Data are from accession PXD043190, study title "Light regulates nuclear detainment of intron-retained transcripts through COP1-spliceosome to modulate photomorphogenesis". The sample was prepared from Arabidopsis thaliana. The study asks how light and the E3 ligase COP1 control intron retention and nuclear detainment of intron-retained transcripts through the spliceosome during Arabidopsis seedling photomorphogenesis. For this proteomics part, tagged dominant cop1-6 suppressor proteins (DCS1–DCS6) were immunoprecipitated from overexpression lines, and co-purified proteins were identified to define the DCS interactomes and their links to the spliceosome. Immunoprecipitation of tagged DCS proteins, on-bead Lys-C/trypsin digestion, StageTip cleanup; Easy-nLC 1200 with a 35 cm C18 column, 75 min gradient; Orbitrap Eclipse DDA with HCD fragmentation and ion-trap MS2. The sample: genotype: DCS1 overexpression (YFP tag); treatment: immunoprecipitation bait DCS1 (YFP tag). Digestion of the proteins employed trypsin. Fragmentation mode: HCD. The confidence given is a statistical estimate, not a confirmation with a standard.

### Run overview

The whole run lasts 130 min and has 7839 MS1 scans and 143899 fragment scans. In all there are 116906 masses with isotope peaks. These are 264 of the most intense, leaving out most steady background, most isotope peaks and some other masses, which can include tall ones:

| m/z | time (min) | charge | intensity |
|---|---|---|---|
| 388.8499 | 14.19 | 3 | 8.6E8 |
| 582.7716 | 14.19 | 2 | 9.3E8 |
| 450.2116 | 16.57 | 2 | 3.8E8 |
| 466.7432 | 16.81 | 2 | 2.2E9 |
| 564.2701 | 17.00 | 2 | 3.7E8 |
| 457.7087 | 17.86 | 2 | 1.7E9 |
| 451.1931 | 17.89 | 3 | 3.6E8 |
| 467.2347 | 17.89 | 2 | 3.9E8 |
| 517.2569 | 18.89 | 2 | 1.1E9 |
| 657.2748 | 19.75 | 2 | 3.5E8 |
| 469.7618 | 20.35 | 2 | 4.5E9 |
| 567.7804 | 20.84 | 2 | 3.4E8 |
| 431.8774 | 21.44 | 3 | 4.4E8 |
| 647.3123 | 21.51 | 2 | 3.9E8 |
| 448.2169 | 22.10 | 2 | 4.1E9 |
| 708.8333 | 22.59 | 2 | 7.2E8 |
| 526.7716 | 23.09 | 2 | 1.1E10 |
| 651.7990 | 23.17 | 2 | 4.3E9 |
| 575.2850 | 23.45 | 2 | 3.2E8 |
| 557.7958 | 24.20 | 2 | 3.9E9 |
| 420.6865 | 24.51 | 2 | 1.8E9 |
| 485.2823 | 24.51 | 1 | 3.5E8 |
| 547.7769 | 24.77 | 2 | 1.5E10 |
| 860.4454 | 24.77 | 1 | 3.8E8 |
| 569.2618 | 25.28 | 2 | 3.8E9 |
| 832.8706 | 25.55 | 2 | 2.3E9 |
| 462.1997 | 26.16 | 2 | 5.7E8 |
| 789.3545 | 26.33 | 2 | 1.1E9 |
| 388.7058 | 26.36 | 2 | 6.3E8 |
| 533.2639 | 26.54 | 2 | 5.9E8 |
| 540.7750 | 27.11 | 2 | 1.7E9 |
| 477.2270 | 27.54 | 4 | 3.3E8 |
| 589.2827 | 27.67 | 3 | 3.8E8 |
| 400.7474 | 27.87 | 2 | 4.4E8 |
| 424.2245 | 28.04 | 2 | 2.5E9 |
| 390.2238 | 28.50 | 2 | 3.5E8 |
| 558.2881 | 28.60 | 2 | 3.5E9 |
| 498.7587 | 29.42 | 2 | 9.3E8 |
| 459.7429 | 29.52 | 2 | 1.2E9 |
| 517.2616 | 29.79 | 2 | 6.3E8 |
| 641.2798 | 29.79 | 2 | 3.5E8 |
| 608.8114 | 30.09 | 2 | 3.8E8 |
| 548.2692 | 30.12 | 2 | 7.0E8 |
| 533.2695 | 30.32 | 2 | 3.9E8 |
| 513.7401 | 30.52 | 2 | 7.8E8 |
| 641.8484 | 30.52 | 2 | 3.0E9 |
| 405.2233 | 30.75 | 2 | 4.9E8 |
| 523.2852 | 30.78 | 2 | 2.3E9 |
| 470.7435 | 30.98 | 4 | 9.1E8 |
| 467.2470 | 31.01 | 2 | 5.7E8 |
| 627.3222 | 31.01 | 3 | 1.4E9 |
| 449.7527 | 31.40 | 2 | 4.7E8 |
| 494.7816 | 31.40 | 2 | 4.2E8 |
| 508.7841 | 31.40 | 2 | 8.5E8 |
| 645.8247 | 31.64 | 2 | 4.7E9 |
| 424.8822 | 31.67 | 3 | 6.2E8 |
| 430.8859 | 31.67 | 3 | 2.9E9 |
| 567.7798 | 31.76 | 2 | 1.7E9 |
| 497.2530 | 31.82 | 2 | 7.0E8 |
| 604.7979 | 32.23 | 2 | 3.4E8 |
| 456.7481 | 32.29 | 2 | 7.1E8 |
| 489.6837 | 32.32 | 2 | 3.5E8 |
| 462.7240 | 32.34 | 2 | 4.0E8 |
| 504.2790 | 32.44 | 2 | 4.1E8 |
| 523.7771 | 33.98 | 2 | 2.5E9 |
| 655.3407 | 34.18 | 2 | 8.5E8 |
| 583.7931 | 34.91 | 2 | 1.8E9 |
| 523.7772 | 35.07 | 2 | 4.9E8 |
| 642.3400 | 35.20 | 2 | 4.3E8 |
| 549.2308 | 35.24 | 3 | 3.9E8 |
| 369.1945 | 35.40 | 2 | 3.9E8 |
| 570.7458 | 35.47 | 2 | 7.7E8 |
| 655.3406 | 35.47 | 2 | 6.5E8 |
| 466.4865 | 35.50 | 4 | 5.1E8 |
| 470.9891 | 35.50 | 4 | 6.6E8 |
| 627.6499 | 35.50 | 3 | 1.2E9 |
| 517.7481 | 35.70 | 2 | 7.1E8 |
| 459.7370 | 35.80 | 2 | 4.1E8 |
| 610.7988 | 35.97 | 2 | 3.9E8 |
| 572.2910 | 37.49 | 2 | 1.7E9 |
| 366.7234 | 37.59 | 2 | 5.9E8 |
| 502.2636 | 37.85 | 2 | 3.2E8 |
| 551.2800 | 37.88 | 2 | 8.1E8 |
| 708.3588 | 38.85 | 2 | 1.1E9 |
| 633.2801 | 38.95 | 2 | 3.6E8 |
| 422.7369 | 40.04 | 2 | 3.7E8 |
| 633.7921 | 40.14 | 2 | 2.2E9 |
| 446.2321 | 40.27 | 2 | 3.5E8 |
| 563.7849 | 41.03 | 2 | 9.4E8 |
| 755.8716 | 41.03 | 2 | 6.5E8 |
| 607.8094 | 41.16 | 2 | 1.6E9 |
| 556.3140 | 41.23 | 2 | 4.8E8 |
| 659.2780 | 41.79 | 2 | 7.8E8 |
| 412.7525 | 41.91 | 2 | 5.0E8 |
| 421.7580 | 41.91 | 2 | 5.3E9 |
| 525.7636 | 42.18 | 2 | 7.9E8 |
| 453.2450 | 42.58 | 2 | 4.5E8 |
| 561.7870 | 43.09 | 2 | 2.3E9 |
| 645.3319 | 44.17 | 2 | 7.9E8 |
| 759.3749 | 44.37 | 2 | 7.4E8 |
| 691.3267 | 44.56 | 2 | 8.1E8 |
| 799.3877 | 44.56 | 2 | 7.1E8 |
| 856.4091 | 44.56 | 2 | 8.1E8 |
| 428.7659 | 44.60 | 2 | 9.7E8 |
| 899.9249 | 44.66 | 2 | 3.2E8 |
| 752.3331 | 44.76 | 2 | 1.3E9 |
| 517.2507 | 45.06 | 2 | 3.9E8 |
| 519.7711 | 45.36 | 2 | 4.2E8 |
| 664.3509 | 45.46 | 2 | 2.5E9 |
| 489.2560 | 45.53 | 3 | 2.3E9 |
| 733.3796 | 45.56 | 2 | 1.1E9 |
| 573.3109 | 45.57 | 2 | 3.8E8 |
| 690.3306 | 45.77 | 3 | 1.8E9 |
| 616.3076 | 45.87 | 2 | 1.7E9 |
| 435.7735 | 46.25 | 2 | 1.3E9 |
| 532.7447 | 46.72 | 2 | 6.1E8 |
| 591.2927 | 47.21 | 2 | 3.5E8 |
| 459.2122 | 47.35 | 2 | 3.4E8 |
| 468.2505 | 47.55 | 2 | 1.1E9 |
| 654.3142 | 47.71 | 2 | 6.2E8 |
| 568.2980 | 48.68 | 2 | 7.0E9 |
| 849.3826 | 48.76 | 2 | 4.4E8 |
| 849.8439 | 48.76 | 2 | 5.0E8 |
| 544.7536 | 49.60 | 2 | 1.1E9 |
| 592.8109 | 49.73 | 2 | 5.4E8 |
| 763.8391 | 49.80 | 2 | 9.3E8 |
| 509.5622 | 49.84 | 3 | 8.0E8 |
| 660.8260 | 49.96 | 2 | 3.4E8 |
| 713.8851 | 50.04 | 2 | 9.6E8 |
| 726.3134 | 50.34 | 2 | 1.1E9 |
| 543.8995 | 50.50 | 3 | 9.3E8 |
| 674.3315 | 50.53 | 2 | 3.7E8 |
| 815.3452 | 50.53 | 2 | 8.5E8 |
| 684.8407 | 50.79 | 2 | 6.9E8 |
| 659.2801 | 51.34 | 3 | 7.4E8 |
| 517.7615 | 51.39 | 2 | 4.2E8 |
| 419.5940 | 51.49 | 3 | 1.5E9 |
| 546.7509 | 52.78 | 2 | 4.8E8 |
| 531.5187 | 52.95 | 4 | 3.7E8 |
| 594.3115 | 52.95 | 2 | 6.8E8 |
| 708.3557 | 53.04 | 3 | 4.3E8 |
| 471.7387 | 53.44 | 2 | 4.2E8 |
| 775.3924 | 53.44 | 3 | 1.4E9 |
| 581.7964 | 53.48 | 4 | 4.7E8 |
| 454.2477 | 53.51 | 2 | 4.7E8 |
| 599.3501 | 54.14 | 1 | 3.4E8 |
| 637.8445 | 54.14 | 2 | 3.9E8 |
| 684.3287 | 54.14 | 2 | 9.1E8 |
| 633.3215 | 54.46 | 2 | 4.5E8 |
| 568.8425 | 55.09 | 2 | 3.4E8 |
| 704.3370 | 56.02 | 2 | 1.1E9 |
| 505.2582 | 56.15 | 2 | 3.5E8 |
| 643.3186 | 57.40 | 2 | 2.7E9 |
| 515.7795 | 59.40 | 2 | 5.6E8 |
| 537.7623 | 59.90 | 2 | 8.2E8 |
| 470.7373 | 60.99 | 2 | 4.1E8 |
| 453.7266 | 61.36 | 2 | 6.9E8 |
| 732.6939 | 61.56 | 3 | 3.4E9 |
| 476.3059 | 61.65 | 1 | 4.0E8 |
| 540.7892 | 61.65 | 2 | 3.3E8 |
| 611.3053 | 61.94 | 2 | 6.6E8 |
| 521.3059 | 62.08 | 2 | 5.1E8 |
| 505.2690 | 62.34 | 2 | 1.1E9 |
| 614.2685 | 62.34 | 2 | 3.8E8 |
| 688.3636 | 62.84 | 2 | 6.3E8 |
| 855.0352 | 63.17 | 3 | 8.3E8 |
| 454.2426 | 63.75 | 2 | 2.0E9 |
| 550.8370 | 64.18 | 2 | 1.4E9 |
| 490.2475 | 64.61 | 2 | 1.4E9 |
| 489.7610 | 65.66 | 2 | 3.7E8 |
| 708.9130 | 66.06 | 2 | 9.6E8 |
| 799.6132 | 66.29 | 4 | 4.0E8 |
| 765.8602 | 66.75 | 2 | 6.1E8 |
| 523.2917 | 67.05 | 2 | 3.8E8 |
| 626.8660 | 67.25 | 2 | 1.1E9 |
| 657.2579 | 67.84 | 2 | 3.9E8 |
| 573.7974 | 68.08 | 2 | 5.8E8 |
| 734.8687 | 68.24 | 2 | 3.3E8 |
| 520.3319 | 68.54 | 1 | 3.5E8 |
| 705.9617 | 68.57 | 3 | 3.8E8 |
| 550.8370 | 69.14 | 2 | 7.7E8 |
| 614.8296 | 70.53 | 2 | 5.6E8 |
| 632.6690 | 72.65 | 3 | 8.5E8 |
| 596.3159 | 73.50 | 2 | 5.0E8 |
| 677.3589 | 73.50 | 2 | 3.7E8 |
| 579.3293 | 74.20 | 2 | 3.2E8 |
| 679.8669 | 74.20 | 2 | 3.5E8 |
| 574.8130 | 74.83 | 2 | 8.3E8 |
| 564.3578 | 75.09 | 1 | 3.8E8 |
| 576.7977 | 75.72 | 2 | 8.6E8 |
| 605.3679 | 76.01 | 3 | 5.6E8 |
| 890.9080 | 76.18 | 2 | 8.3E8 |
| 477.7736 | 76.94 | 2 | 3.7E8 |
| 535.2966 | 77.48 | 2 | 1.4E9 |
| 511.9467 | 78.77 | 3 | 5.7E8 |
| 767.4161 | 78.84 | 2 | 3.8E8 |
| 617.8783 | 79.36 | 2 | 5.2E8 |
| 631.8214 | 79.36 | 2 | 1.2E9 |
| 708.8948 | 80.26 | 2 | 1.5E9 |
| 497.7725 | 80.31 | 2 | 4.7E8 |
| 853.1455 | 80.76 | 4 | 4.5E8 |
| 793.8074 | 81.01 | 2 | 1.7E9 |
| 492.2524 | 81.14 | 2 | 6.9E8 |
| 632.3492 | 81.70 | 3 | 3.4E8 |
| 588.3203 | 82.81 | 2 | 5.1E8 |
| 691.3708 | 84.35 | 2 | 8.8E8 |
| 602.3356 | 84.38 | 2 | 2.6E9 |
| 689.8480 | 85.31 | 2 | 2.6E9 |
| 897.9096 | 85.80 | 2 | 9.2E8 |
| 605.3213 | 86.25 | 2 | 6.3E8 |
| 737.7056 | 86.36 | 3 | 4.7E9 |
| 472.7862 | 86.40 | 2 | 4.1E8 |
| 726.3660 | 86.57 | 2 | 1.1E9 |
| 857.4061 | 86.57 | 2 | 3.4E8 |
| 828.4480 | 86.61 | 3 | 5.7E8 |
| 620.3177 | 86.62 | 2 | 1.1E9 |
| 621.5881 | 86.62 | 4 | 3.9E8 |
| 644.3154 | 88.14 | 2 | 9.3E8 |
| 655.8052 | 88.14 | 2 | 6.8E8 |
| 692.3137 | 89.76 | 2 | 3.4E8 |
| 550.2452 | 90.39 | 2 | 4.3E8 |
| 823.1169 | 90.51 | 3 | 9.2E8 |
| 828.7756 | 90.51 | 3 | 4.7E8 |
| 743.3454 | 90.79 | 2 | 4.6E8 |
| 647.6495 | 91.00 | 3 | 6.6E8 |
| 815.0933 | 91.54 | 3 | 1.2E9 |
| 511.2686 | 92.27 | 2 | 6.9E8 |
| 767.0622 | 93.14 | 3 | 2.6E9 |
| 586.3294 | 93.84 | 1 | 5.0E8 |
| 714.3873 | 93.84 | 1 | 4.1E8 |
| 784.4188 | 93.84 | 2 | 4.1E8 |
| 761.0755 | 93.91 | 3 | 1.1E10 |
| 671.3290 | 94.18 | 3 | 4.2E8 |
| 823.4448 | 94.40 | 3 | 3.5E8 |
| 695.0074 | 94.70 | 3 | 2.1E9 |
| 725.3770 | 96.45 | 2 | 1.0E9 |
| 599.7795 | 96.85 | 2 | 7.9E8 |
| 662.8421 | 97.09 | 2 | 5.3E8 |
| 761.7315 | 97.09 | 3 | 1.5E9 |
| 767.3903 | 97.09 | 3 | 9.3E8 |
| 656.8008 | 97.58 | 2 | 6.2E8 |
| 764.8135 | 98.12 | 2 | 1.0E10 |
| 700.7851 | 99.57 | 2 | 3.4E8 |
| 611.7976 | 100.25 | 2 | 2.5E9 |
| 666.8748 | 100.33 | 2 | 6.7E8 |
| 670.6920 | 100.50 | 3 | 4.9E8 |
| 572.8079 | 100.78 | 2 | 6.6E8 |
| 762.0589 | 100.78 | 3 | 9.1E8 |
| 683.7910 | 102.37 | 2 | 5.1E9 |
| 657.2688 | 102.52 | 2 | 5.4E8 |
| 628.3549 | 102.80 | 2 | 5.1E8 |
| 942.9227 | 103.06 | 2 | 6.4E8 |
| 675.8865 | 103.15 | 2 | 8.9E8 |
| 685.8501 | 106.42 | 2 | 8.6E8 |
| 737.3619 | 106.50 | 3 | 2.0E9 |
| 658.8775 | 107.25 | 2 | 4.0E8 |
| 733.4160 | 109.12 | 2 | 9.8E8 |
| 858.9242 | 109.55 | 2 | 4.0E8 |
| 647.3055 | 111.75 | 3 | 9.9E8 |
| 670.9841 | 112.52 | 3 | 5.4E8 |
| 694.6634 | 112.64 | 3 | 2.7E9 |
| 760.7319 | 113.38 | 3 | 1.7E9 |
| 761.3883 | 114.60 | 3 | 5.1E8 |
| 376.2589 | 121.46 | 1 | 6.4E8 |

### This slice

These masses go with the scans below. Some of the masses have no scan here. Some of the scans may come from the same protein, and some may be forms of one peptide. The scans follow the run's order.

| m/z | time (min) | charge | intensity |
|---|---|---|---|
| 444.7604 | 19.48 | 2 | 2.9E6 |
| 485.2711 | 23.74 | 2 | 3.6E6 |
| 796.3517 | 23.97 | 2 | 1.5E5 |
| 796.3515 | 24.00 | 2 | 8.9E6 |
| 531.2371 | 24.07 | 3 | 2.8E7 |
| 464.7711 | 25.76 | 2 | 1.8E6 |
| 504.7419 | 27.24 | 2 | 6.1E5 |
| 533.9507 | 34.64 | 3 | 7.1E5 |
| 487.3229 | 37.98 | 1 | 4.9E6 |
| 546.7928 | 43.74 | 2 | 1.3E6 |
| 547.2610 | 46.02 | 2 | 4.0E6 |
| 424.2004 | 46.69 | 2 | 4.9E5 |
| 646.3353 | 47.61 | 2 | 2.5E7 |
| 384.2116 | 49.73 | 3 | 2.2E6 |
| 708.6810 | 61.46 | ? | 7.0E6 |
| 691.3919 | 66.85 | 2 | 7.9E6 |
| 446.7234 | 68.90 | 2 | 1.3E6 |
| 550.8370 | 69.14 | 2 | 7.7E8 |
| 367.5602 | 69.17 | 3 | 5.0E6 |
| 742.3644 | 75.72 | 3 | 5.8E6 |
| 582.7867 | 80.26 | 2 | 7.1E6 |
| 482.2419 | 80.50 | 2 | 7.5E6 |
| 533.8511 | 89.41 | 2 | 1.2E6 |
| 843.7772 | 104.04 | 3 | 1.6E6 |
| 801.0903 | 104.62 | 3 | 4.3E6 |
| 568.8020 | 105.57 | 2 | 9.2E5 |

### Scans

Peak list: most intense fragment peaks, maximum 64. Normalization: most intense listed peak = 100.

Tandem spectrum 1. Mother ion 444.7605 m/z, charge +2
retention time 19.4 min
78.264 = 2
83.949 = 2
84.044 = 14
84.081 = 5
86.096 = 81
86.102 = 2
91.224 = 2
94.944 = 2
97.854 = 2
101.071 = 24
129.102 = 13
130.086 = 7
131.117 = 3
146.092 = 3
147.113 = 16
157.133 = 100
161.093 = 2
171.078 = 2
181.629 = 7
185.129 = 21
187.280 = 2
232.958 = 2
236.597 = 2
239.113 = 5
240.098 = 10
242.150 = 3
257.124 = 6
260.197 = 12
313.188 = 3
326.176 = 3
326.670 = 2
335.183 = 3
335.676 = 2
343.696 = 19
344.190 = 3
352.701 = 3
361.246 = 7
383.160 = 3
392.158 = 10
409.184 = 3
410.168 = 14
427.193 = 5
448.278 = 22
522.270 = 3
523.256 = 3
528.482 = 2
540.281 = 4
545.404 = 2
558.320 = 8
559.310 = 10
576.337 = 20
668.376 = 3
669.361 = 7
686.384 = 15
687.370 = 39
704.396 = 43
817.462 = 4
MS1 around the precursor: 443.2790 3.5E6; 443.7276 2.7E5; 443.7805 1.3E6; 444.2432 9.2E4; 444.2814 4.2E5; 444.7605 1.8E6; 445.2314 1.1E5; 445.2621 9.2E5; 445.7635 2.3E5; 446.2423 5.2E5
Best match: ALQQSTLK
Confidence in the match: near certain, 99%
Other candidates: none found
Ion assignments:
84.04 Imm-Q-NH3
84.08 Imm-K-NH3
86.10 Imm-L/I
101.07 Imm-Q
129.10 y1-H2O
130.09 y1-NH3
147.11 y1
157.13 a2
185.13 b2
242.15 internal LQ
257.12 internal QQ
260.20 y2
313.19 b3
343.70 y6-H2O^2
344.19 y6-NH3^2
352.70 y6^2
361.25 y3
448.28 y4
558.32 y5-H2O
559.31 y5-NH3
576.34 y5
686.38 y6-H2O
687.37 y6-NH3
704.40 y6

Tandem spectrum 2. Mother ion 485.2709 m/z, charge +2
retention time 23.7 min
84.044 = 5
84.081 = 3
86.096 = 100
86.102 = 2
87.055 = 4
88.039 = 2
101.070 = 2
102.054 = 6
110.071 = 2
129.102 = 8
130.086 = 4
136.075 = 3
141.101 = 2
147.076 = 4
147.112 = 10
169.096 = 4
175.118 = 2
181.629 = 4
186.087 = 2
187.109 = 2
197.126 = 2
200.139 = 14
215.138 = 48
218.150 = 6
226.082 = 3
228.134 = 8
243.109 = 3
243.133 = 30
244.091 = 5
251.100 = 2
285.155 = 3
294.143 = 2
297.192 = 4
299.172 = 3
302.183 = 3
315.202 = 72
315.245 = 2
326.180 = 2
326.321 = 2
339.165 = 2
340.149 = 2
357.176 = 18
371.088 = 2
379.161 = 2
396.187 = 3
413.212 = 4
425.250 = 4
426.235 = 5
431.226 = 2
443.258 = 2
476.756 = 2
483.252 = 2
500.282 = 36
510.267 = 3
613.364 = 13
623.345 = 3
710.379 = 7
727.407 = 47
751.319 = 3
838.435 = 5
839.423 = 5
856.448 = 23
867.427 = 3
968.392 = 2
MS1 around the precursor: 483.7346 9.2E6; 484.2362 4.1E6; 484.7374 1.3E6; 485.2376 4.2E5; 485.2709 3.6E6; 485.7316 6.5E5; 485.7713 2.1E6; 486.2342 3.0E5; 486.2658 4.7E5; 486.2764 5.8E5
Best match: IENIGQPAK
Confidence in the match: near certain, 99%
Other candidates: none found
Ion assignments:
84.04 Imm-E-H2O
84.08 Imm-K-NH3
86.10 Imm-L/I
87.06 Imm-N
101.07 Imm-Q
102.05 Imm-E
129.10 y1-H2O
130.09 y1-NH3
141.10 internal PA-CO
147.11 y1
169.10 internal PA
186.09 internal GQ
200.14 y2-H2O
215.14 a2
218.15 y2
226.08 internal EN-H2O
228.13 internal NI
243.13 b2
244.09 internal EN
285.16 internal NIG
297.19 y3-H2O
299.17 internal IGQ
315.20 y3
339.17 b3-H2O
340.15 b3-NH3
357.18 b3
413.21 internal NIGQ
425.25 y4-H2O
426.24 y4-NH3
443.26 y4
476.76 prec-NH3^2
483.25 y5-NH3
500.28 y5
613.36 y6
710.38 y7-NH3
727.41 y7
838.44 y8-H2O
839.42 y8-NH3
856.45 y8

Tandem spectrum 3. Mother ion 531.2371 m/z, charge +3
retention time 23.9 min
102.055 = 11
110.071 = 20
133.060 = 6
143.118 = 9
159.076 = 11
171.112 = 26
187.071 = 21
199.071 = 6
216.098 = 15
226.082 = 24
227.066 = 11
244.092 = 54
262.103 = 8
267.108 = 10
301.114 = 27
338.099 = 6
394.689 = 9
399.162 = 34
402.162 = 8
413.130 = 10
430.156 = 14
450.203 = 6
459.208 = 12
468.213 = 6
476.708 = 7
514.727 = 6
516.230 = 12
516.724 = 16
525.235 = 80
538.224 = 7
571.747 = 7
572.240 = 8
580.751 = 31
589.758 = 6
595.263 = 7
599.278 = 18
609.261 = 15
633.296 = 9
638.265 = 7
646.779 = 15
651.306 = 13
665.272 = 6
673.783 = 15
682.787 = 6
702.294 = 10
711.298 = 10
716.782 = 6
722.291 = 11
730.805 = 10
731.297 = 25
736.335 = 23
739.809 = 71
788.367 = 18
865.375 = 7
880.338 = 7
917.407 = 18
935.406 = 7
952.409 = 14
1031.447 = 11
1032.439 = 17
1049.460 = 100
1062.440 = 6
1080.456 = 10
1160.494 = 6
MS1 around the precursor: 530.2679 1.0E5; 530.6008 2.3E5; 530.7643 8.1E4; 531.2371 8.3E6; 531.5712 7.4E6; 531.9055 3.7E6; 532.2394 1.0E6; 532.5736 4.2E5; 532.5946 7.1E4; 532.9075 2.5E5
Best match: IGENEPSEHSIHEN
Confidence in the match: near certain, 99%
Other candidates: none found
Ion assignments:
102.06 Imm-E
110.07 Imm-H
133.06 y1
143.12 a2
159.08 internal GE-CO
171.11 b2
187.07 internal GE
244.09 y2-H2O
262.10 y2
267.11 internal EH
301.11 internal GEN
399.16 y3
430.16 internal GENE
476.71 y8^2
516.23 y9-H2O^2
516.72 y9-NH3^2
525.24 y9^2
538.22 internal PSEHS
580.75 y10-H2O^2
589.76 y10^2
599.28 y5
638.27 y11-NH3^2
646.78 y11^2
651.31 internal PSEHSI
702.29 y12-H2O^2
711.30 y12^2
730.81 y13-H2O^2
731.30 y13-NH3^2
736.34 y6
739.81 y13^2
865.38 y7
952.41 y8
1031.45 y9-H2O
1032.44 y9-NH3
1049.46 y9
1062.44 b10-H2O
1080.46 b10
1160.49 y10-H2O

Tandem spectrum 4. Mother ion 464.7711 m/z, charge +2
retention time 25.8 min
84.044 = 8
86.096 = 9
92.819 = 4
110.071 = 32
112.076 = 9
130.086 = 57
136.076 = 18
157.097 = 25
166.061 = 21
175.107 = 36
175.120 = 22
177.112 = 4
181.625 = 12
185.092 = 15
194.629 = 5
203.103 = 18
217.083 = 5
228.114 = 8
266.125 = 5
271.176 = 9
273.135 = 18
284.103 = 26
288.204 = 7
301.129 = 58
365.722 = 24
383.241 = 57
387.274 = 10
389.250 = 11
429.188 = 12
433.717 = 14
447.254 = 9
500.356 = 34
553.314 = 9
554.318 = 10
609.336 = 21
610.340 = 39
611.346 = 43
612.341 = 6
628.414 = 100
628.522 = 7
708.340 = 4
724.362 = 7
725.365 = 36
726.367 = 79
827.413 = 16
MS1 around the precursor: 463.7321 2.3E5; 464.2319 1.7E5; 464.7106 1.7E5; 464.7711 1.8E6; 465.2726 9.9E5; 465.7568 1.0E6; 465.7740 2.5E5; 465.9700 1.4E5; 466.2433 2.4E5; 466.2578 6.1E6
Best match: YHQLVIR
Confidence in the match: toss-up, 50%
Other candidates: YHQIVIR (toss-up, 50%)
Mass alone cannot separate the I and L versions.
Ion assignments (first sequence):
84.04 Imm-Q-NH3
86.10 Imm-L/I
110.07 Imm-H
136.08 Imm-Y
175.12 y1
271.18 y2-NH3
273.14 a2
288.20 y2
301.13 b2
383.24 y6^2
387.27 y3
429.19 b3
500.36 y4
628.41 y5

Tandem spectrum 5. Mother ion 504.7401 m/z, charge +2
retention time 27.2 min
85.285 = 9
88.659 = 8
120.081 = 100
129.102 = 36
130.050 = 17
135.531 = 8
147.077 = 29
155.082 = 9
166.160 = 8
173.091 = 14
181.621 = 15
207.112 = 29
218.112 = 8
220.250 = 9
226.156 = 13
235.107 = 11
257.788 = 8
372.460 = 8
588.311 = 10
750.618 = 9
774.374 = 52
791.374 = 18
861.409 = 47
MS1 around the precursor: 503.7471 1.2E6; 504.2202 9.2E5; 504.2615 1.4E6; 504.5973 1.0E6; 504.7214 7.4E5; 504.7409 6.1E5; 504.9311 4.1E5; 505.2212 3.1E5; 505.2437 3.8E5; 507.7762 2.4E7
Best match: FSADRVDAQ
Confidence in the match: near certain, 99%
Other candidates: none found
Ion assignments:
120.08 Imm-F
130.05 y1-NH3
147.08 y1
207.11 a2
218.11 y2
235.11 b2
588.31 y5
774.37 y7
791.37 b7
861.41 y8

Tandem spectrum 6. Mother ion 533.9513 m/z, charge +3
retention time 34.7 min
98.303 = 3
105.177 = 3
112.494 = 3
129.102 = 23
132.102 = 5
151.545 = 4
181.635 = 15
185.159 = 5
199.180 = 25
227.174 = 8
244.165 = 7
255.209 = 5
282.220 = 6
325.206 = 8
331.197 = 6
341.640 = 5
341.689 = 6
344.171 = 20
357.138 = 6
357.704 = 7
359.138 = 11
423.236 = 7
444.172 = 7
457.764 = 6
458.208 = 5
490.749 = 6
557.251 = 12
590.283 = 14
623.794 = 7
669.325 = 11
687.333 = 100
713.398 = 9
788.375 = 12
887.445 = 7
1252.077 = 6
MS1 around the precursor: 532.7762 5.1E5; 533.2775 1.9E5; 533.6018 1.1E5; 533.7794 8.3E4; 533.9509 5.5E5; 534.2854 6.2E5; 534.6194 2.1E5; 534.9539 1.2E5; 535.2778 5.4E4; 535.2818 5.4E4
Best match: LLKPNM(+15.99)VTPGSDSPK
Confidence in the match: near certain, 98%
Other candidates: none found
Ion assignments:
129.10 y1-H2O
199.18 a2
227.17 b2
244.17 y2
331.20 y3
344.17 y7^2
357.14 internal PGSD
359.14 internal PNM(+15.99)
444.17 internal PGSDS
458.21 internal PNM(+15.99)V
590.28 y6
669.33 y7-H2O
687.33 y7
713.40 b6
788.38 y8
887.45 y9

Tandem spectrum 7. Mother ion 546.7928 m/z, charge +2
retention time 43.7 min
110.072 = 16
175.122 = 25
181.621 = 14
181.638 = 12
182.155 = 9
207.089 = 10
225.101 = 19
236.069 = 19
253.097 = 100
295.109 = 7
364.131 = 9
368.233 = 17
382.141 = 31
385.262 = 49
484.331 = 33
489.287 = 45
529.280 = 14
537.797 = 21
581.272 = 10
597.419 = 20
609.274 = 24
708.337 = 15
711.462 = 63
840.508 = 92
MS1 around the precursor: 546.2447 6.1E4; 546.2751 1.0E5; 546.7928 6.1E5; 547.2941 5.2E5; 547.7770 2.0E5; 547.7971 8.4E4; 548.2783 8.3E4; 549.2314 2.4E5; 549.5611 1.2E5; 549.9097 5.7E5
Best match: DHENLVPLR
Confidence in the match: near certain, 99%
Other candidates: none found
Ion assignments:
110.07 Imm-H
175.12 y1
225.10 a2
253.10 b2
364.13 b3-H2O
368.23 y3-NH3
382.14 b3
385.26 y3
484.33 y4
489.29 y8^2
537.80 prec-H2O^2
597.42 y5
609.27 b5
708.34 b6
711.46 y6
840.51 y7

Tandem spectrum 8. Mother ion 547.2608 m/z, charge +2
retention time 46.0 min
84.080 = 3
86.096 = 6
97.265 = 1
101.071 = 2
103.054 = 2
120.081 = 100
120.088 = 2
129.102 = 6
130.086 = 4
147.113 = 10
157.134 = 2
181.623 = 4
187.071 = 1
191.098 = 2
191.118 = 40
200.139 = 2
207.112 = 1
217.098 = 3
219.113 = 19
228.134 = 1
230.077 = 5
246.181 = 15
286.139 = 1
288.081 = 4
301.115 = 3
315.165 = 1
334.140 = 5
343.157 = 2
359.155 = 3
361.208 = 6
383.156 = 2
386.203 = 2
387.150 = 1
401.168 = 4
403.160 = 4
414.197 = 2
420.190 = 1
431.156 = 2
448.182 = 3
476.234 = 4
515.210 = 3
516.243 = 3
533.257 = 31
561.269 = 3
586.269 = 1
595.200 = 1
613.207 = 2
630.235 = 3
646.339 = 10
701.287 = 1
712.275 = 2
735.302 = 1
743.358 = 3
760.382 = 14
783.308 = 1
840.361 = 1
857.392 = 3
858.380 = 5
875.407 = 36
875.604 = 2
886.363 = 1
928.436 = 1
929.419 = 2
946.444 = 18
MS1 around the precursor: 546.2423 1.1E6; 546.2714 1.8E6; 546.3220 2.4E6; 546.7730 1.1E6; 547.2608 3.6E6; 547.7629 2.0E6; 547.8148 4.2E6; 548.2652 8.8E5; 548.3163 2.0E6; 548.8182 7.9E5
Best match: FADNLGDDVK
Confidence in the match: near certain, 99%
Other candidates: none found
Ion assignments:
84.08 Imm-K-NH3
86.10 Imm-L/I
120.08 Imm-F
129.10 y1-H2O
130.09 y1-NH3
147.11 y1
187.07 internal AD
191.12 a2
200.14 internal NL-CO
219.11 b2
228.13 internal NL
230.08 internal DN
246.18 y2
286.14 internal LGD
288.08 internal GDD
301.12 internal ADN
334.14 b3
361.21 y3
387.15 internal GDDV
401.17 internal LGDD
414.20 internal ADNL
420.19 a4
431.16 b4-NH3
448.18 b4
476.23 y4
533.26 y5
561.27 b5
646.34 y6
743.36 y7-NH3
760.38 y7
857.39 y8-H2O
858.38 y8-NH3
875.41 y8
928.44 y9-H2O
929.42 y9-NH3
946.44 y9

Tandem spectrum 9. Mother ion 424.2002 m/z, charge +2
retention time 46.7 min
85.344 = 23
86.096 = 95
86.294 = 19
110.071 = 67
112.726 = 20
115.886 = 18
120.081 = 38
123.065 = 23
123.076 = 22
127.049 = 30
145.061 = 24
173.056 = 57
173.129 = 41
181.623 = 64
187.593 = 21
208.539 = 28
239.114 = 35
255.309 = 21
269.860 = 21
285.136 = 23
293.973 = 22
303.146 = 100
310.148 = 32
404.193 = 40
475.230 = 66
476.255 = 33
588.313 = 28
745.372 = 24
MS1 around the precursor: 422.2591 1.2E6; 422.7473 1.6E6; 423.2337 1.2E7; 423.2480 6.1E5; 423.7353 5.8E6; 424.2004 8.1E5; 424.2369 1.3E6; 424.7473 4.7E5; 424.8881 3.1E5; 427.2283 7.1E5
Best match: DGSLATHF
Confidence in the match: near certain, 99%
Other candidates: none found
Ion assignments:
86.10 Imm-L/I
110.07 Imm-H
120.08 Imm-F
145.06 a2
173.06 b2
239.11 internal TH
285.14 y2-H2O
303.15 y2
404.19 y3
475.23 y4
588.31 y5

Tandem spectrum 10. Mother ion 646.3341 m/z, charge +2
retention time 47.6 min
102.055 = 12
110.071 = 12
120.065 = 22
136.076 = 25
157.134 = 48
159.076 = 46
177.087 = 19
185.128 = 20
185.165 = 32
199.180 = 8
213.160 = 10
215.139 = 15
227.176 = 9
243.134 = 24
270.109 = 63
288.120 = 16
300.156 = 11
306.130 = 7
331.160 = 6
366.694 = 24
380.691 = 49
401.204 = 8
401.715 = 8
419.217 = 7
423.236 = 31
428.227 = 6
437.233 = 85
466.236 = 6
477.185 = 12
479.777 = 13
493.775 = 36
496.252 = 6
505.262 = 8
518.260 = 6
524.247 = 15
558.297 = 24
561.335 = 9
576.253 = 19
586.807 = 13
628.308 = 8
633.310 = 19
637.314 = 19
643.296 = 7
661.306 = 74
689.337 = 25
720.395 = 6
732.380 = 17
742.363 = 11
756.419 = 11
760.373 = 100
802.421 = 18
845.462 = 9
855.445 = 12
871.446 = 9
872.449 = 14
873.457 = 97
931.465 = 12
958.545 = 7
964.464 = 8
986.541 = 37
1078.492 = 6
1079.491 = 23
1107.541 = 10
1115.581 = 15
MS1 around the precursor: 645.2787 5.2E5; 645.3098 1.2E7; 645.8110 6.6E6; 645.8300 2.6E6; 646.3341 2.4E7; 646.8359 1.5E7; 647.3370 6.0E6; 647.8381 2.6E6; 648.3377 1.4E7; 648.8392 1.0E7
Best match: ALSDHHVLLEGT
Confidence in the match: very likely, 90%
Other candidates: ALSDHHVILEGT (long shot, 10%)
Mass alone cannot separate the I and L versions.
Ion assignments (first sequence):
102.06 y1-H2O
110.07 Imm-H
120.07 y1
157.13 a2
159.08 y2-H2O
177.09 y2
185.13 b2
185.17 internal VL-CO
199.18 internal LL-CO
213.16 internal VL
215.14 internal LE-CO
227.18 internal LL
243.13 internal LE
288.12 y3-H2O
300.16 internal LEG
306.13 y3
331.16 b6^2
380.69 b7^2
401.20 y4-H2O
419.22 y4
428.23 b8-H2O^2
437.23 b8^2
477.19 internal SDHH
493.78 b9^2
496.25 a5
524.25 b5
558.30 b10^2
586.81 b11^2
633.31 a6
643.30 b6-H2O
661.31 b6
732.38 a7
742.36 b7-H2O
760.37 b7
845.46 a8
855.45 b8-H2O
873.46 b8
958.55 a9
986.54 b9
1107.54 y10
1115.58 b10

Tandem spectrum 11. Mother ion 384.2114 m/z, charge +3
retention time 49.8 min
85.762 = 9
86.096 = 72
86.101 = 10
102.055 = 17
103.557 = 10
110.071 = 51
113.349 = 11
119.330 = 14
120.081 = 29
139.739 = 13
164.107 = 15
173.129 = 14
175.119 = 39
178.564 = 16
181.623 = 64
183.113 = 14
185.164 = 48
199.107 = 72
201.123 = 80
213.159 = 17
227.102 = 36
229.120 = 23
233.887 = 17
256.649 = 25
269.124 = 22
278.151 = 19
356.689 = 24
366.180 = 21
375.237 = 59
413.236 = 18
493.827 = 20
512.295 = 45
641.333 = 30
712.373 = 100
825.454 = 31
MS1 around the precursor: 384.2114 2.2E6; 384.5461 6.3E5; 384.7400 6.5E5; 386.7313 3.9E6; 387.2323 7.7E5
Best match: PEVIAEHTVR
Confidence in the match: near certain, 99%
Other candidates: none found
Ion assignments:
86.10 Imm-L/I
102.06 Imm-E
110.07 Imm-H
173.13 internal TV-CO
175.12 y1
183.11 internal TV-H2O
185.16 internal VI-CO
199.11 a2
201.12 internal TV
213.16 internal VI
227.10 b2
229.12 internal EV
256.65 y4^2
356.69 y6^2
375.24 y3
413.24 y7^2
512.30 y4
641.33 y5
712.37 y6
825.45 y7

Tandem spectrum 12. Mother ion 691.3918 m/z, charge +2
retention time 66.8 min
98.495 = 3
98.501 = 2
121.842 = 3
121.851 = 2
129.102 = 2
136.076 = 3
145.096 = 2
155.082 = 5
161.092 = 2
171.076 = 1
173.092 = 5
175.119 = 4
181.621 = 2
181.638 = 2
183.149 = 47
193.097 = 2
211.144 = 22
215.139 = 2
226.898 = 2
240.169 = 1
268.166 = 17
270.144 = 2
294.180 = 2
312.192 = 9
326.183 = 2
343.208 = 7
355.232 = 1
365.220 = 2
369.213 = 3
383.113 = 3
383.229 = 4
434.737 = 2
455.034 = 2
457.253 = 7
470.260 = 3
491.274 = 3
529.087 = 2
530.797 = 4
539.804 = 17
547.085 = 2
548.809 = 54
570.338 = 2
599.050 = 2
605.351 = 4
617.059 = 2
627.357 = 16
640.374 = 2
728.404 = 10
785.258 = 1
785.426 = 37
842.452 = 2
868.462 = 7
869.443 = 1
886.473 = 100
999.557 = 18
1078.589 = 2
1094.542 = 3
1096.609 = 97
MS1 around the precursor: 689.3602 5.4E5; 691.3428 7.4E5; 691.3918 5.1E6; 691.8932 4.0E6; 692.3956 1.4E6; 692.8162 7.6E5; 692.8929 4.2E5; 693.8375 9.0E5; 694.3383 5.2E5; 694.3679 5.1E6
Best match: ATIPITGTGINPAR
Confidence in the match: near certain, 99%
Other candidates: none found
Ion assignments:
145.10 a2
155.08 b2-H2O
173.09 b2
175.12 y1
183.15 internal IP-CO
211.14 internal IP
215.14 internal TI
268.17 b3-H2O
294.18 internal TIP-H2O
312.19 internal TIP
326.18 y3-NH3
343.21 y3
355.23 a4
365.22 b4-H2O
369.21 internal PITG
383.23 b4
434.74 y9-H2O^2
457.25 y4
470.26 internal PITGT
491.27 y10-H2O^2
539.80 y11-H2O^2
548.81 y11^2
570.34 y5
605.35 y12^2
627.36 y6
728.40 y7
785.43 y8
868.46 y9-H2O
869.44 y9-NH3
886.47 y9
999.56 y10
1096.61 y11

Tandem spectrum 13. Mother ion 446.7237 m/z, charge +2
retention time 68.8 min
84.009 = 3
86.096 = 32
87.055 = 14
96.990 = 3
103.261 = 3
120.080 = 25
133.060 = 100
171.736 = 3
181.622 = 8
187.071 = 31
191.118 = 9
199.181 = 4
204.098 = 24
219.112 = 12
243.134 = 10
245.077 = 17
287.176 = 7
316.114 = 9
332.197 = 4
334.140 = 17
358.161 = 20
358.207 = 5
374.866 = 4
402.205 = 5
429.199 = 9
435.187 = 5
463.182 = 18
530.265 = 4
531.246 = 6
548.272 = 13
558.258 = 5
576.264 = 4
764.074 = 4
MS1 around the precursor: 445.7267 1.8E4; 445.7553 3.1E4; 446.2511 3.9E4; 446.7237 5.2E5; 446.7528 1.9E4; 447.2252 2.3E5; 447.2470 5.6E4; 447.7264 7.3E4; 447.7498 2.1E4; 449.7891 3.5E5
Best match: FADELIAN
Confidence in the match: near certain, 99%
Other candidates: none found
Ion assignments:
86.10 Imm-L/I
87.06 Imm-N
120.08 Imm-F
133.06 y1
187.07 y2-NH3
191.12 a2
204.10 y2
219.11 b2
243.13 internal EL
245.08 internal DE
316.11 internal ADE
334.14 b3
358.16 internal DEL
429.20 internal ADEL
435.19 a4
463.18 b4
548.27 a5
558.26 b5-H2O
576.26 b5

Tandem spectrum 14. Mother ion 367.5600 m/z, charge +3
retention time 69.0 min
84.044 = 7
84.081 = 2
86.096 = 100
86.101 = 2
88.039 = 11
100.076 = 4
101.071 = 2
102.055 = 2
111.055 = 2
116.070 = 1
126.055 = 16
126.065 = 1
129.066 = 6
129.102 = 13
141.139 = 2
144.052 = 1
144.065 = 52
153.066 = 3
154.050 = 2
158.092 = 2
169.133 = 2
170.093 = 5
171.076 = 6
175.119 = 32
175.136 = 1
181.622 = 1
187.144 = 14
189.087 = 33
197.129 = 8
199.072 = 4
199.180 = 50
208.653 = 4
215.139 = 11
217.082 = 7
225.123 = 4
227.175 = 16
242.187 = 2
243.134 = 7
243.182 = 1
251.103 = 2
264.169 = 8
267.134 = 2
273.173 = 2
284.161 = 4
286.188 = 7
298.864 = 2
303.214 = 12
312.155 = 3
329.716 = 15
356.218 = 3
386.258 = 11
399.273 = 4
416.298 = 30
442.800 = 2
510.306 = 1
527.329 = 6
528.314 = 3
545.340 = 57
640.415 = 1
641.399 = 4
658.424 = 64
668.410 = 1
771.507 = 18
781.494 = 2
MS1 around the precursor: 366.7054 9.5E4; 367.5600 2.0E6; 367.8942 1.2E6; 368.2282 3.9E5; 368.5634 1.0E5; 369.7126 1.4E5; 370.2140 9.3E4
Best match: SELIIIKER
Confidence in the match: very likely, 95%
Other candidates: none found
Ion assignments:
84.04 Imm-E-H2O
84.08 Imm-K-NH3
86.10 Imm-L/I
102.06 Imm-E
158.09 y1-NH3
175.12 y1
189.09 a2
199.07 b2-H2O
199.18 internal LI-CO
215.14 internal EL-CO
217.08 b2
225.12 internal EL-H2O
227.18 internal LI
242.19 internal IK
243.13 internal EL
264.17 y4-H2O^2
273.17 y4^2
312.16 b3-H2O
329.72 y5^2
356.22 internal ELI
386.26 y6^2
442.80 y7^2
527.33 y4-H2O
528.31 y4-NH3
545.34 y4
640.42 y5-H2O
641.40 y5-NH3
658.42 y5
771.51 y6

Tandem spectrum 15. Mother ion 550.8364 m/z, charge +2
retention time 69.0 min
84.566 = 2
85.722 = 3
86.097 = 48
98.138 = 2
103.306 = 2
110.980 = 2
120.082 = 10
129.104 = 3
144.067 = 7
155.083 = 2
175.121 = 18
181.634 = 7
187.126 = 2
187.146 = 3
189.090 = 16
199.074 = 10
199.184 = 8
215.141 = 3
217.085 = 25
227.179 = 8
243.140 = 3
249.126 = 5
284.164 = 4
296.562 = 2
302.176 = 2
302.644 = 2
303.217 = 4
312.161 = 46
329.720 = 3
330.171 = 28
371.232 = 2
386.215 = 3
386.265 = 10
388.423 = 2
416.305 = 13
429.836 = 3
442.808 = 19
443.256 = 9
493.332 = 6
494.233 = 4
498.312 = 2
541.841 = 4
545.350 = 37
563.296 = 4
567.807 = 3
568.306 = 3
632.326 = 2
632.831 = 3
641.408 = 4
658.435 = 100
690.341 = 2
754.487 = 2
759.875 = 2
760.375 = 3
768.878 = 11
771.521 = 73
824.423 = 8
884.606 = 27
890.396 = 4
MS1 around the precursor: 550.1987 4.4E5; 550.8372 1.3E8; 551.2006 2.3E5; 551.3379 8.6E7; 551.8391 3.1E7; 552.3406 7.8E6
The same neutral mass as scan 14, in a different charge state and at about the same time. Shared peaks include that scan's b2, y1, y4, y5, y5^2, y6, y6^2 and y7^2.
Best match: SELIIIKER
Confidence in the match: near certain, 98%
Other candidates: none found
Ion assignments:
86.10 Imm-L/I
175.12 y1
189.09 a2
199.07 b2-H2O
199.18 internal LI-CO
217.09 b2
227.18 internal LI
302.18 a3
312.16 b3-H2O
329.72 y5^2
330.17 b3
371.23 internal IKE
386.27 y6^2
442.81 y7^2
443.26 b4
541.84 prec-H2O^2
545.35 y4
641.41 y5-NH3
658.44 y5
754.49 y6-NH3
771.52 y6
884.61 y7

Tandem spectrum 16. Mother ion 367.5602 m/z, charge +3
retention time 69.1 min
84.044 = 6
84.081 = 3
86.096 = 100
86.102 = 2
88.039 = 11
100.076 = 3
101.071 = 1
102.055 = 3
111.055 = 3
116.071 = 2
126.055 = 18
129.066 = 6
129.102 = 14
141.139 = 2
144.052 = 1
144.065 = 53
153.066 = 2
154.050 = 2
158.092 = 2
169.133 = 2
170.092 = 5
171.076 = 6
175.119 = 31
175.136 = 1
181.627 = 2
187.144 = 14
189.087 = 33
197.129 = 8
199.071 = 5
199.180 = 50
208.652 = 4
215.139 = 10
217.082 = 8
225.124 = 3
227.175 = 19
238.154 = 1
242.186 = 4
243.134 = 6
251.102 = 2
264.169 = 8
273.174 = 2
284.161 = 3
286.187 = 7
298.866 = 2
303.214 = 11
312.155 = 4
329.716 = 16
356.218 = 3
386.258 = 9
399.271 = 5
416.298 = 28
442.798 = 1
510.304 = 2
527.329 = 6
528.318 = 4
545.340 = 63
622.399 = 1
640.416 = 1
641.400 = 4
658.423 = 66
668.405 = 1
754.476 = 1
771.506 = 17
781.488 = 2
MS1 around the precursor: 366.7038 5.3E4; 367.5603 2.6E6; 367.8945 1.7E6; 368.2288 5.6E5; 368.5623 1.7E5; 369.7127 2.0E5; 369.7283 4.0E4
Same neutral mass as scan 15, in a different charge state and at about the same time. Recurring here: scan 15's b2, y1, y4, y5, y5^2, y6, y6^2 and y7^2.
Best match: SELIIIKER
Confidence in the match: very likely, 95%
Other candidates: none found
Ion assignments:
84.04 Imm-E-H2O
84.08 Imm-K-NH3
86.10 Imm-L/I
102.06 Imm-E
158.09 y1-NH3
175.12 y1
189.09 a2
199.07 b2-H2O
199.18 internal LI-CO
215.14 internal EL-CO
217.08 b2
225.12 internal EL-H2O
227.18 internal LI
242.19 internal IK
243.13 internal EL
264.17 y4-H2O^2
273.17 y4^2
312.16 b3-H2O
329.72 y5^2
356.22 internal ELI
386.26 y6^2
442.80 y7^2
527.33 y4-H2O
528.32 y4-NH3
545.34 y4
640.42 y5-H2O
641.40 y5-NH3
658.42 y5
754.48 y6-NH3
771.51 y6

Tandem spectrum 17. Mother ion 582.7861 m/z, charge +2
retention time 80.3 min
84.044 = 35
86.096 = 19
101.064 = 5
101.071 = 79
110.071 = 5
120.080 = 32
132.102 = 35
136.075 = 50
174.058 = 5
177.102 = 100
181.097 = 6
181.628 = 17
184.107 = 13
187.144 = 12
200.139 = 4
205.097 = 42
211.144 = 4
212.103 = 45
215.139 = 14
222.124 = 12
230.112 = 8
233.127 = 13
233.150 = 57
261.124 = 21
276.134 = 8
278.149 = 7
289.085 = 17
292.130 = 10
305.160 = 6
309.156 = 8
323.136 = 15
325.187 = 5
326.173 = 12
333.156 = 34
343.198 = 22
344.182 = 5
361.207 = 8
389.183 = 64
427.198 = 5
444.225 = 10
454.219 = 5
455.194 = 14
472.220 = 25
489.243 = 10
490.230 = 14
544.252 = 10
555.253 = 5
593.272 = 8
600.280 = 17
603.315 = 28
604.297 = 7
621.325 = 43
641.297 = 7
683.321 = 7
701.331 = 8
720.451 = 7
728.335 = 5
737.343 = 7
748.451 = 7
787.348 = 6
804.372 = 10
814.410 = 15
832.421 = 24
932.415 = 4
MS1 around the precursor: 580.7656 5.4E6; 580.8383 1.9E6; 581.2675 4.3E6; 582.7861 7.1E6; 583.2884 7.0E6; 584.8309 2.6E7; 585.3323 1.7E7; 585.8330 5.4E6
Best match: GFQPNPYQTL
Confidence in the match: near certain, 99%
Other candidates: none found
Ion assignments:
84.04 Imm-Q-NH3
86.10 Imm-L/I
101.07 Imm-Q
120.08 Imm-F
132.10 y1
136.08 Imm-Y
177.10 a2
184.11 internal PN-CO
205.10 b2
212.10 internal PN
215.14 y2-H2O
230.11 internal QT
233.13 internal PY-CO
233.15 y2
261.12 internal PY
276.13 internal FQ
292.13 internal YQ
305.16 a3
309.16 internal PNP
333.16 b3
343.20 y3-H2O
344.18 y3-NH3
361.21 y3
389.18 internal PYQ
472.22 internal PNPY
490.23 internal PYQT
544.25 b5
600.28 internal PNPYQ
603.32 y5-H2O
604.30 y5-NH3
621.33 y5
641.30 b6
787.35 b7-NH3
804.37 b7
814.41 y7-H2O
832.42 y7
932.42 b8

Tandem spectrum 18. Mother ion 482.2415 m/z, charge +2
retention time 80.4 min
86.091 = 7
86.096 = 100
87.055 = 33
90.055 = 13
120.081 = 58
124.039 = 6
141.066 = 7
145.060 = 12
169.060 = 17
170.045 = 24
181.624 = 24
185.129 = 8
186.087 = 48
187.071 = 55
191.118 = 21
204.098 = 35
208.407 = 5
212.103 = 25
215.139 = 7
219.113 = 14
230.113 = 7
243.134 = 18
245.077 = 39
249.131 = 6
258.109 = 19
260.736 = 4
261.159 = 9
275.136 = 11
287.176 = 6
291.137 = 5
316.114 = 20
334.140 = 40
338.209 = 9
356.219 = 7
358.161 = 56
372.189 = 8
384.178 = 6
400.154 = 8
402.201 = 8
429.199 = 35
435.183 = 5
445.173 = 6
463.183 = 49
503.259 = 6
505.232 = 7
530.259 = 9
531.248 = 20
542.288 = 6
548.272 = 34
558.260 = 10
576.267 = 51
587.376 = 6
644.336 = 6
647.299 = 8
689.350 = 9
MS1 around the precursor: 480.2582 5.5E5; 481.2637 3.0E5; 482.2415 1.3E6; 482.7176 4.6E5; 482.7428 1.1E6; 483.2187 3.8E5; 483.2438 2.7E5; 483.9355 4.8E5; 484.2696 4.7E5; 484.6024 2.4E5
Against scan 13, the neutral mass is about 71.04 Da heavier. The peaks in common include that scan's b2, b3, b4 and b5. Moved by the same mass: scan 13's y1 to 204.10 (y2 here), y2 to 275.14 (y3 here).
Best match: FADELIANA
Confidence in the match: near certain, 99%
Other candidates: none found
Ion assignments:
86.10 Imm-L/I
87.06 Imm-N
90.06 y1
120.08 Imm-F
185.13 internal IA
186.09 y2-H2O
187.07 y2-NH3
191.12 a2
204.10 y2
215.14 internal EL-CO
219.11 b2
243.13 internal EL
245.08 internal DE
258.11 y3-NH3
275.14 y3
316.11 internal ADE
334.14 b3
338.21 internal ELI-H2O
356.22 internal ELI
358.16 internal DEL
429.20 internal ADEL
445.17 b4-H2O
463.18 b4
548.27 a5
558.26 b5-H2O
576.27 b5
689.35 b6

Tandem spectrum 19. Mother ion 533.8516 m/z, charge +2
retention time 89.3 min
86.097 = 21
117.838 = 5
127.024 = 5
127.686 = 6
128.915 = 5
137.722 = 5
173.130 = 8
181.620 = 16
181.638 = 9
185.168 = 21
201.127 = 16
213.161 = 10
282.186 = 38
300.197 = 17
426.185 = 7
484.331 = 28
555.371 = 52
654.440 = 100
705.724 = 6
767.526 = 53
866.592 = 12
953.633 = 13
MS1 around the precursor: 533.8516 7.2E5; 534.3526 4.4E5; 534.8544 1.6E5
Best match: LSVIVAPVLR
Confidence in the match: near certain, 99%
Other candidates: none found
Ion assignments:
86.10 Imm-L/I
173.13 a2
185.17 internal VI-CO
201.13 b2
213.16 internal VI
282.19 b3-H2O
300.20 b3
484.33 y4
555.37 y5
654.44 y6
767.53 y7
866.59 y8
953.63 y9

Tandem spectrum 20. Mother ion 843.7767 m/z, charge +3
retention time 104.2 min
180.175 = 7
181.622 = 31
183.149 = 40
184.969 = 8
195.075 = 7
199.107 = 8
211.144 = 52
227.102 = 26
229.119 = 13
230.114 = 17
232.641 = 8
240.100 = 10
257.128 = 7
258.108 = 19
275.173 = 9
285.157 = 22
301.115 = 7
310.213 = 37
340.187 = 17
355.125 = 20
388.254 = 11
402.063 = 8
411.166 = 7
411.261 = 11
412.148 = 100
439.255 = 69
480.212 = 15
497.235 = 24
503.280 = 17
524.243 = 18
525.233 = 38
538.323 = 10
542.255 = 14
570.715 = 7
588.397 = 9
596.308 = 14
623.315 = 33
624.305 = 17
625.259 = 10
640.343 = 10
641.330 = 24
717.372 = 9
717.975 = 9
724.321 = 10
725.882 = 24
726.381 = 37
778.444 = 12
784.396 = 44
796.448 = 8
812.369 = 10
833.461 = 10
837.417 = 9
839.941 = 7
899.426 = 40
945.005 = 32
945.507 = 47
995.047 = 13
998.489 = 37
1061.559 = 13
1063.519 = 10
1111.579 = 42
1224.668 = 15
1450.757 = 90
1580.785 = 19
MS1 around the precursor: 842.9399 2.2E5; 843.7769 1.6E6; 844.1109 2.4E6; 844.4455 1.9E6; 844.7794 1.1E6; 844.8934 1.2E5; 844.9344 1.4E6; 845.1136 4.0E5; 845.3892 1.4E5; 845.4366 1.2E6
Best match: QENGLVPIVEPEILVDGSHDIQK
Confidence in the match: near certain, 99%
Other candidates: none found
Ion assignments:
183.15 internal PI-CO
199.11 internal EP-CO
211.14 internal PI
227.10 internal EP
229.12 internal VE
230.11 a2
240.10 b2-H2O
258.11 b2
275.17 y2
285.16 internal NGL
301.12 internal ENG
310.21 internal LVP
340.19 internal PEI
355.13 b3-NH3
388.25 y3
411.17 b4-H2O
412.15 b4-NH3
439.26 internal PIVE
503.28 y4
524.24 b5-H2O
525.23 b5-NH3
542.26 b5
623.32 b6-H2O
624.31 b6-NH3
640.34 y5
641.33 b6
717.37 y13-NH3^2
725.88 y13^2
726.38 y13^2 iso1
784.40 y7
833.46 b8-H2O
839.94 y15^2
899.43 y8
945.01 y17^2
945.51 y17^2 iso1
998.49 y9
1061.56 b10-H2O
1111.58 y10
1224.67 y11
1450.76 y13

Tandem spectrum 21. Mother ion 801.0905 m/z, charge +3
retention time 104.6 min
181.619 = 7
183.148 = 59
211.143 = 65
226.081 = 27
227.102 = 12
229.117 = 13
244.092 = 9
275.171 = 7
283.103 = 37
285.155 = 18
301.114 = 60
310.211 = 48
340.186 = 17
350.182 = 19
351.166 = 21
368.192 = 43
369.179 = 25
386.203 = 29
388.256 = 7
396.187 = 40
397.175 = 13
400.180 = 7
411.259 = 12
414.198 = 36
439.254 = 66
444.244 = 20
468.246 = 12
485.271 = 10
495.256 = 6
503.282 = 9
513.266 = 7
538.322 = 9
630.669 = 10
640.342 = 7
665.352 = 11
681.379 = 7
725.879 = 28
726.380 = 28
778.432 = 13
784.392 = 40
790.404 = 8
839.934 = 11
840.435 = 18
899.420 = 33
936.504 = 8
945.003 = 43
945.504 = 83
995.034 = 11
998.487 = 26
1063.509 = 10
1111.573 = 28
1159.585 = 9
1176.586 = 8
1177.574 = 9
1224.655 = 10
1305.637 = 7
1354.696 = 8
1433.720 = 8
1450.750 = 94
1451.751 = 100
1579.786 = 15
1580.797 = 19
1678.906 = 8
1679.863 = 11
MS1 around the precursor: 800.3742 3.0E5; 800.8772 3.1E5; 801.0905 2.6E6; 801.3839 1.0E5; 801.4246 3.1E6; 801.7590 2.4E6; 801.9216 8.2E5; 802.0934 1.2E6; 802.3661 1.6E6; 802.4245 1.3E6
Compared with scan 20, this peptide measures about 128.06 Da lighter. Recurring here: that scan's y8, y9, y10, y11, y13, y13^2, y15^2 and y17^2. Shifted by that mass: scan 20's b5 to 414.20 (b4 here), b6 to 513.27 (b5 here).
Best match: ENGLVPIVEPEILVDGSHDIQK
Confidence in the match: near certain, 99%
Other candidates: none found
Ion assignments:
183.15 internal PI-CO
211.14 internal PI
226.08 b2-H2O
227.10 internal EP
229.12 internal VE
244.09 b2
275.17 y2
283.10 b3-H2O
285.16 internal NGL
301.11 b3
310.21 internal LVP
340.19 internal PEI
386.20 a4
388.26 y3
396.19 b4-H2O
397.18 b4-NH3
414.20 b4
439.25 internal PIVE
485.27 y4-H2O
495.26 b5-H2O
503.28 y4
513.27 b5
640.34 y5
665.35 internal PIVEPE
725.88 y13^2
726.38 y13^2 iso1
784.39 y7
790.40 y14^2
839.93 y15^2
840.44 y15^2 iso1
899.42 y8
945.00 y17^2
945.50 y17^2 iso1
998.49 y9
1111.57 y10
1224.66 y11
1433.72 y13-NH3
1450.75 y13
1451.75 y13 iso1
1579.79 y14
1580.80 y14 iso1

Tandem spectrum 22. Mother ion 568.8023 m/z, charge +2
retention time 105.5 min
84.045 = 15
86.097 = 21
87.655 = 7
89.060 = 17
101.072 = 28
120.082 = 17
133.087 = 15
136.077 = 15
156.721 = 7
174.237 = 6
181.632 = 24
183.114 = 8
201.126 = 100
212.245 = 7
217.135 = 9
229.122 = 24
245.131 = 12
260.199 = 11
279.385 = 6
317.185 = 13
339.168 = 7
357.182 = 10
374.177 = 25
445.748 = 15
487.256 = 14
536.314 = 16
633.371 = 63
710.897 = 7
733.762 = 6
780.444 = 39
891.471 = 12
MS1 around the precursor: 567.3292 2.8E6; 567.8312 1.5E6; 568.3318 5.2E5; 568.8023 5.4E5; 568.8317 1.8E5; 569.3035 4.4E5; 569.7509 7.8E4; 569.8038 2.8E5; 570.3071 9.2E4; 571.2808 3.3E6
Best match: DLQFPFELK
Confidence in the match: near certain, 99%
Other candidates: none found
Ion assignments:
84.05 Imm-E-H2O
86.10 Imm-L/I
101.07 Imm-Q
120.08 Imm-F
201.13 a2
217.14 internal FP-CO
229.12 b2
245.13 internal FP
260.20 y2
317.19 y5^2
339.17 b3-H2O
357.18 b3
374.18 internal PFE
445.75 y7-H2O^2
536.31 y4
633.37 y5
780.44 y6
891.47 y7-NH3

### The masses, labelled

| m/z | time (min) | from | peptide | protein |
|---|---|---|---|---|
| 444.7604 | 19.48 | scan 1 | ALQQSTLK | FBA8 (or a close relative) |
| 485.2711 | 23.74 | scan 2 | IENIGQPAK | PPD4 |
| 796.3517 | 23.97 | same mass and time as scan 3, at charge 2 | IGENEPSEHSIHEN | FBA8 |
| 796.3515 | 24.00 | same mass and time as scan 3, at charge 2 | IGENEPSEHSIHEN | FBA8 |
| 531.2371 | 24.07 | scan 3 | IGENEPSEHSIHEN | FBA8 |
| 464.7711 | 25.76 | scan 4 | YHQLVIR (I or L uncertain) | PIP1-3 (or a close relative) |
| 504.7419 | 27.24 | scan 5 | FSADRVDAQ | PVA12 |
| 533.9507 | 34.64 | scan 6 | LLKPNM(+15.99)VTPGSDSPK | FBA8 (or a close relative) |
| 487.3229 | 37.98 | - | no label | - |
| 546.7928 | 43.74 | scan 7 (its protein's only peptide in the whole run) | DHENLVPLR | RLK902 (or a close relative) (rests on one peptide) |
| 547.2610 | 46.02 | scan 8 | FADNLGDDVK | PPD4 |
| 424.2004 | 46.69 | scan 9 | DGSLATHF | DUF3700 domain-containing protein (A0A178U6D3) |
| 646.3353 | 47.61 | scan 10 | ALSDHHVLLEGT | FBA8 (or a close relative) |
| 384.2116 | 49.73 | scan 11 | PEVIAEHTVR | FBA8 (or a close relative) |
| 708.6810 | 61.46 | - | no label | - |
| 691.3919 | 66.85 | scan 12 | ATIPITGTGINPAR | PIP1-3 (or a close relative) |
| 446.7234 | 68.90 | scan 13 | FADELIAN | FBA8 (or a close relative) |
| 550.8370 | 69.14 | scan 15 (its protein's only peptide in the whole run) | SELIIIKER | KIN7N (rests on one peptide) |
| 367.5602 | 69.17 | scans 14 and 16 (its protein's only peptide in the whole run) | SELIIIKER | KIN7N (rests on one peptide) |
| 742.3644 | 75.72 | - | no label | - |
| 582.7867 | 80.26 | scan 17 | GFQPNPYQTL | PIP1-3 |
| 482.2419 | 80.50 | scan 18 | FADELIANA | FBA8 (or a close relative) |
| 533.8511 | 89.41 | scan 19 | LSVIVAPVLR | PPD4 |
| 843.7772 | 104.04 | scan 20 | QENGLVPIVEPEILVDGSHDIQK | FBA8 (or a close relative) |
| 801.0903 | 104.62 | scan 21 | ENGLVPIVEPEILVDGSHDIQK | FBA8 (or a close relative) |
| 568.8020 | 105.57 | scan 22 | DLQFPFELK | PVA12 (or a close relative) |

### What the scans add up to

- Scans 1, 3, 6, 10, 11, 13, 18, 20 and 21: 9 peptides of Fructose-bisphosphate aldolase 8, cytosolic (FBA8, Q9LF98). These scans cover residues 8-16, 149-162, 174-196, 211-237, 240-249 and 299-306 of its 358 residues. 8 of the peptides could also come from a close relative.
- Scans 2, 8 and 19: 3 peptides of PsbP domain-containing protein 4, chloroplastic (PPD4, O49292). These scans cover residues 151-179 of its 260 residues.
- Scans 4, 12 and 17: 3 peptides of Aquaporin PIP1-3 (PIP1-3, Q08733). These scans cover residues 152-161, 225-238 and 272-278 of its 286 residues. 2 of the peptides could also come from a close relative.
- Scans 5 and 22: 2 peptides of Vesicle-associated protein 1-2 (PVA12, Q9SHC8). These scans cover residues 12-20 and 163-171 of its 239 residues. 1 of the peptides could also come from a close relative.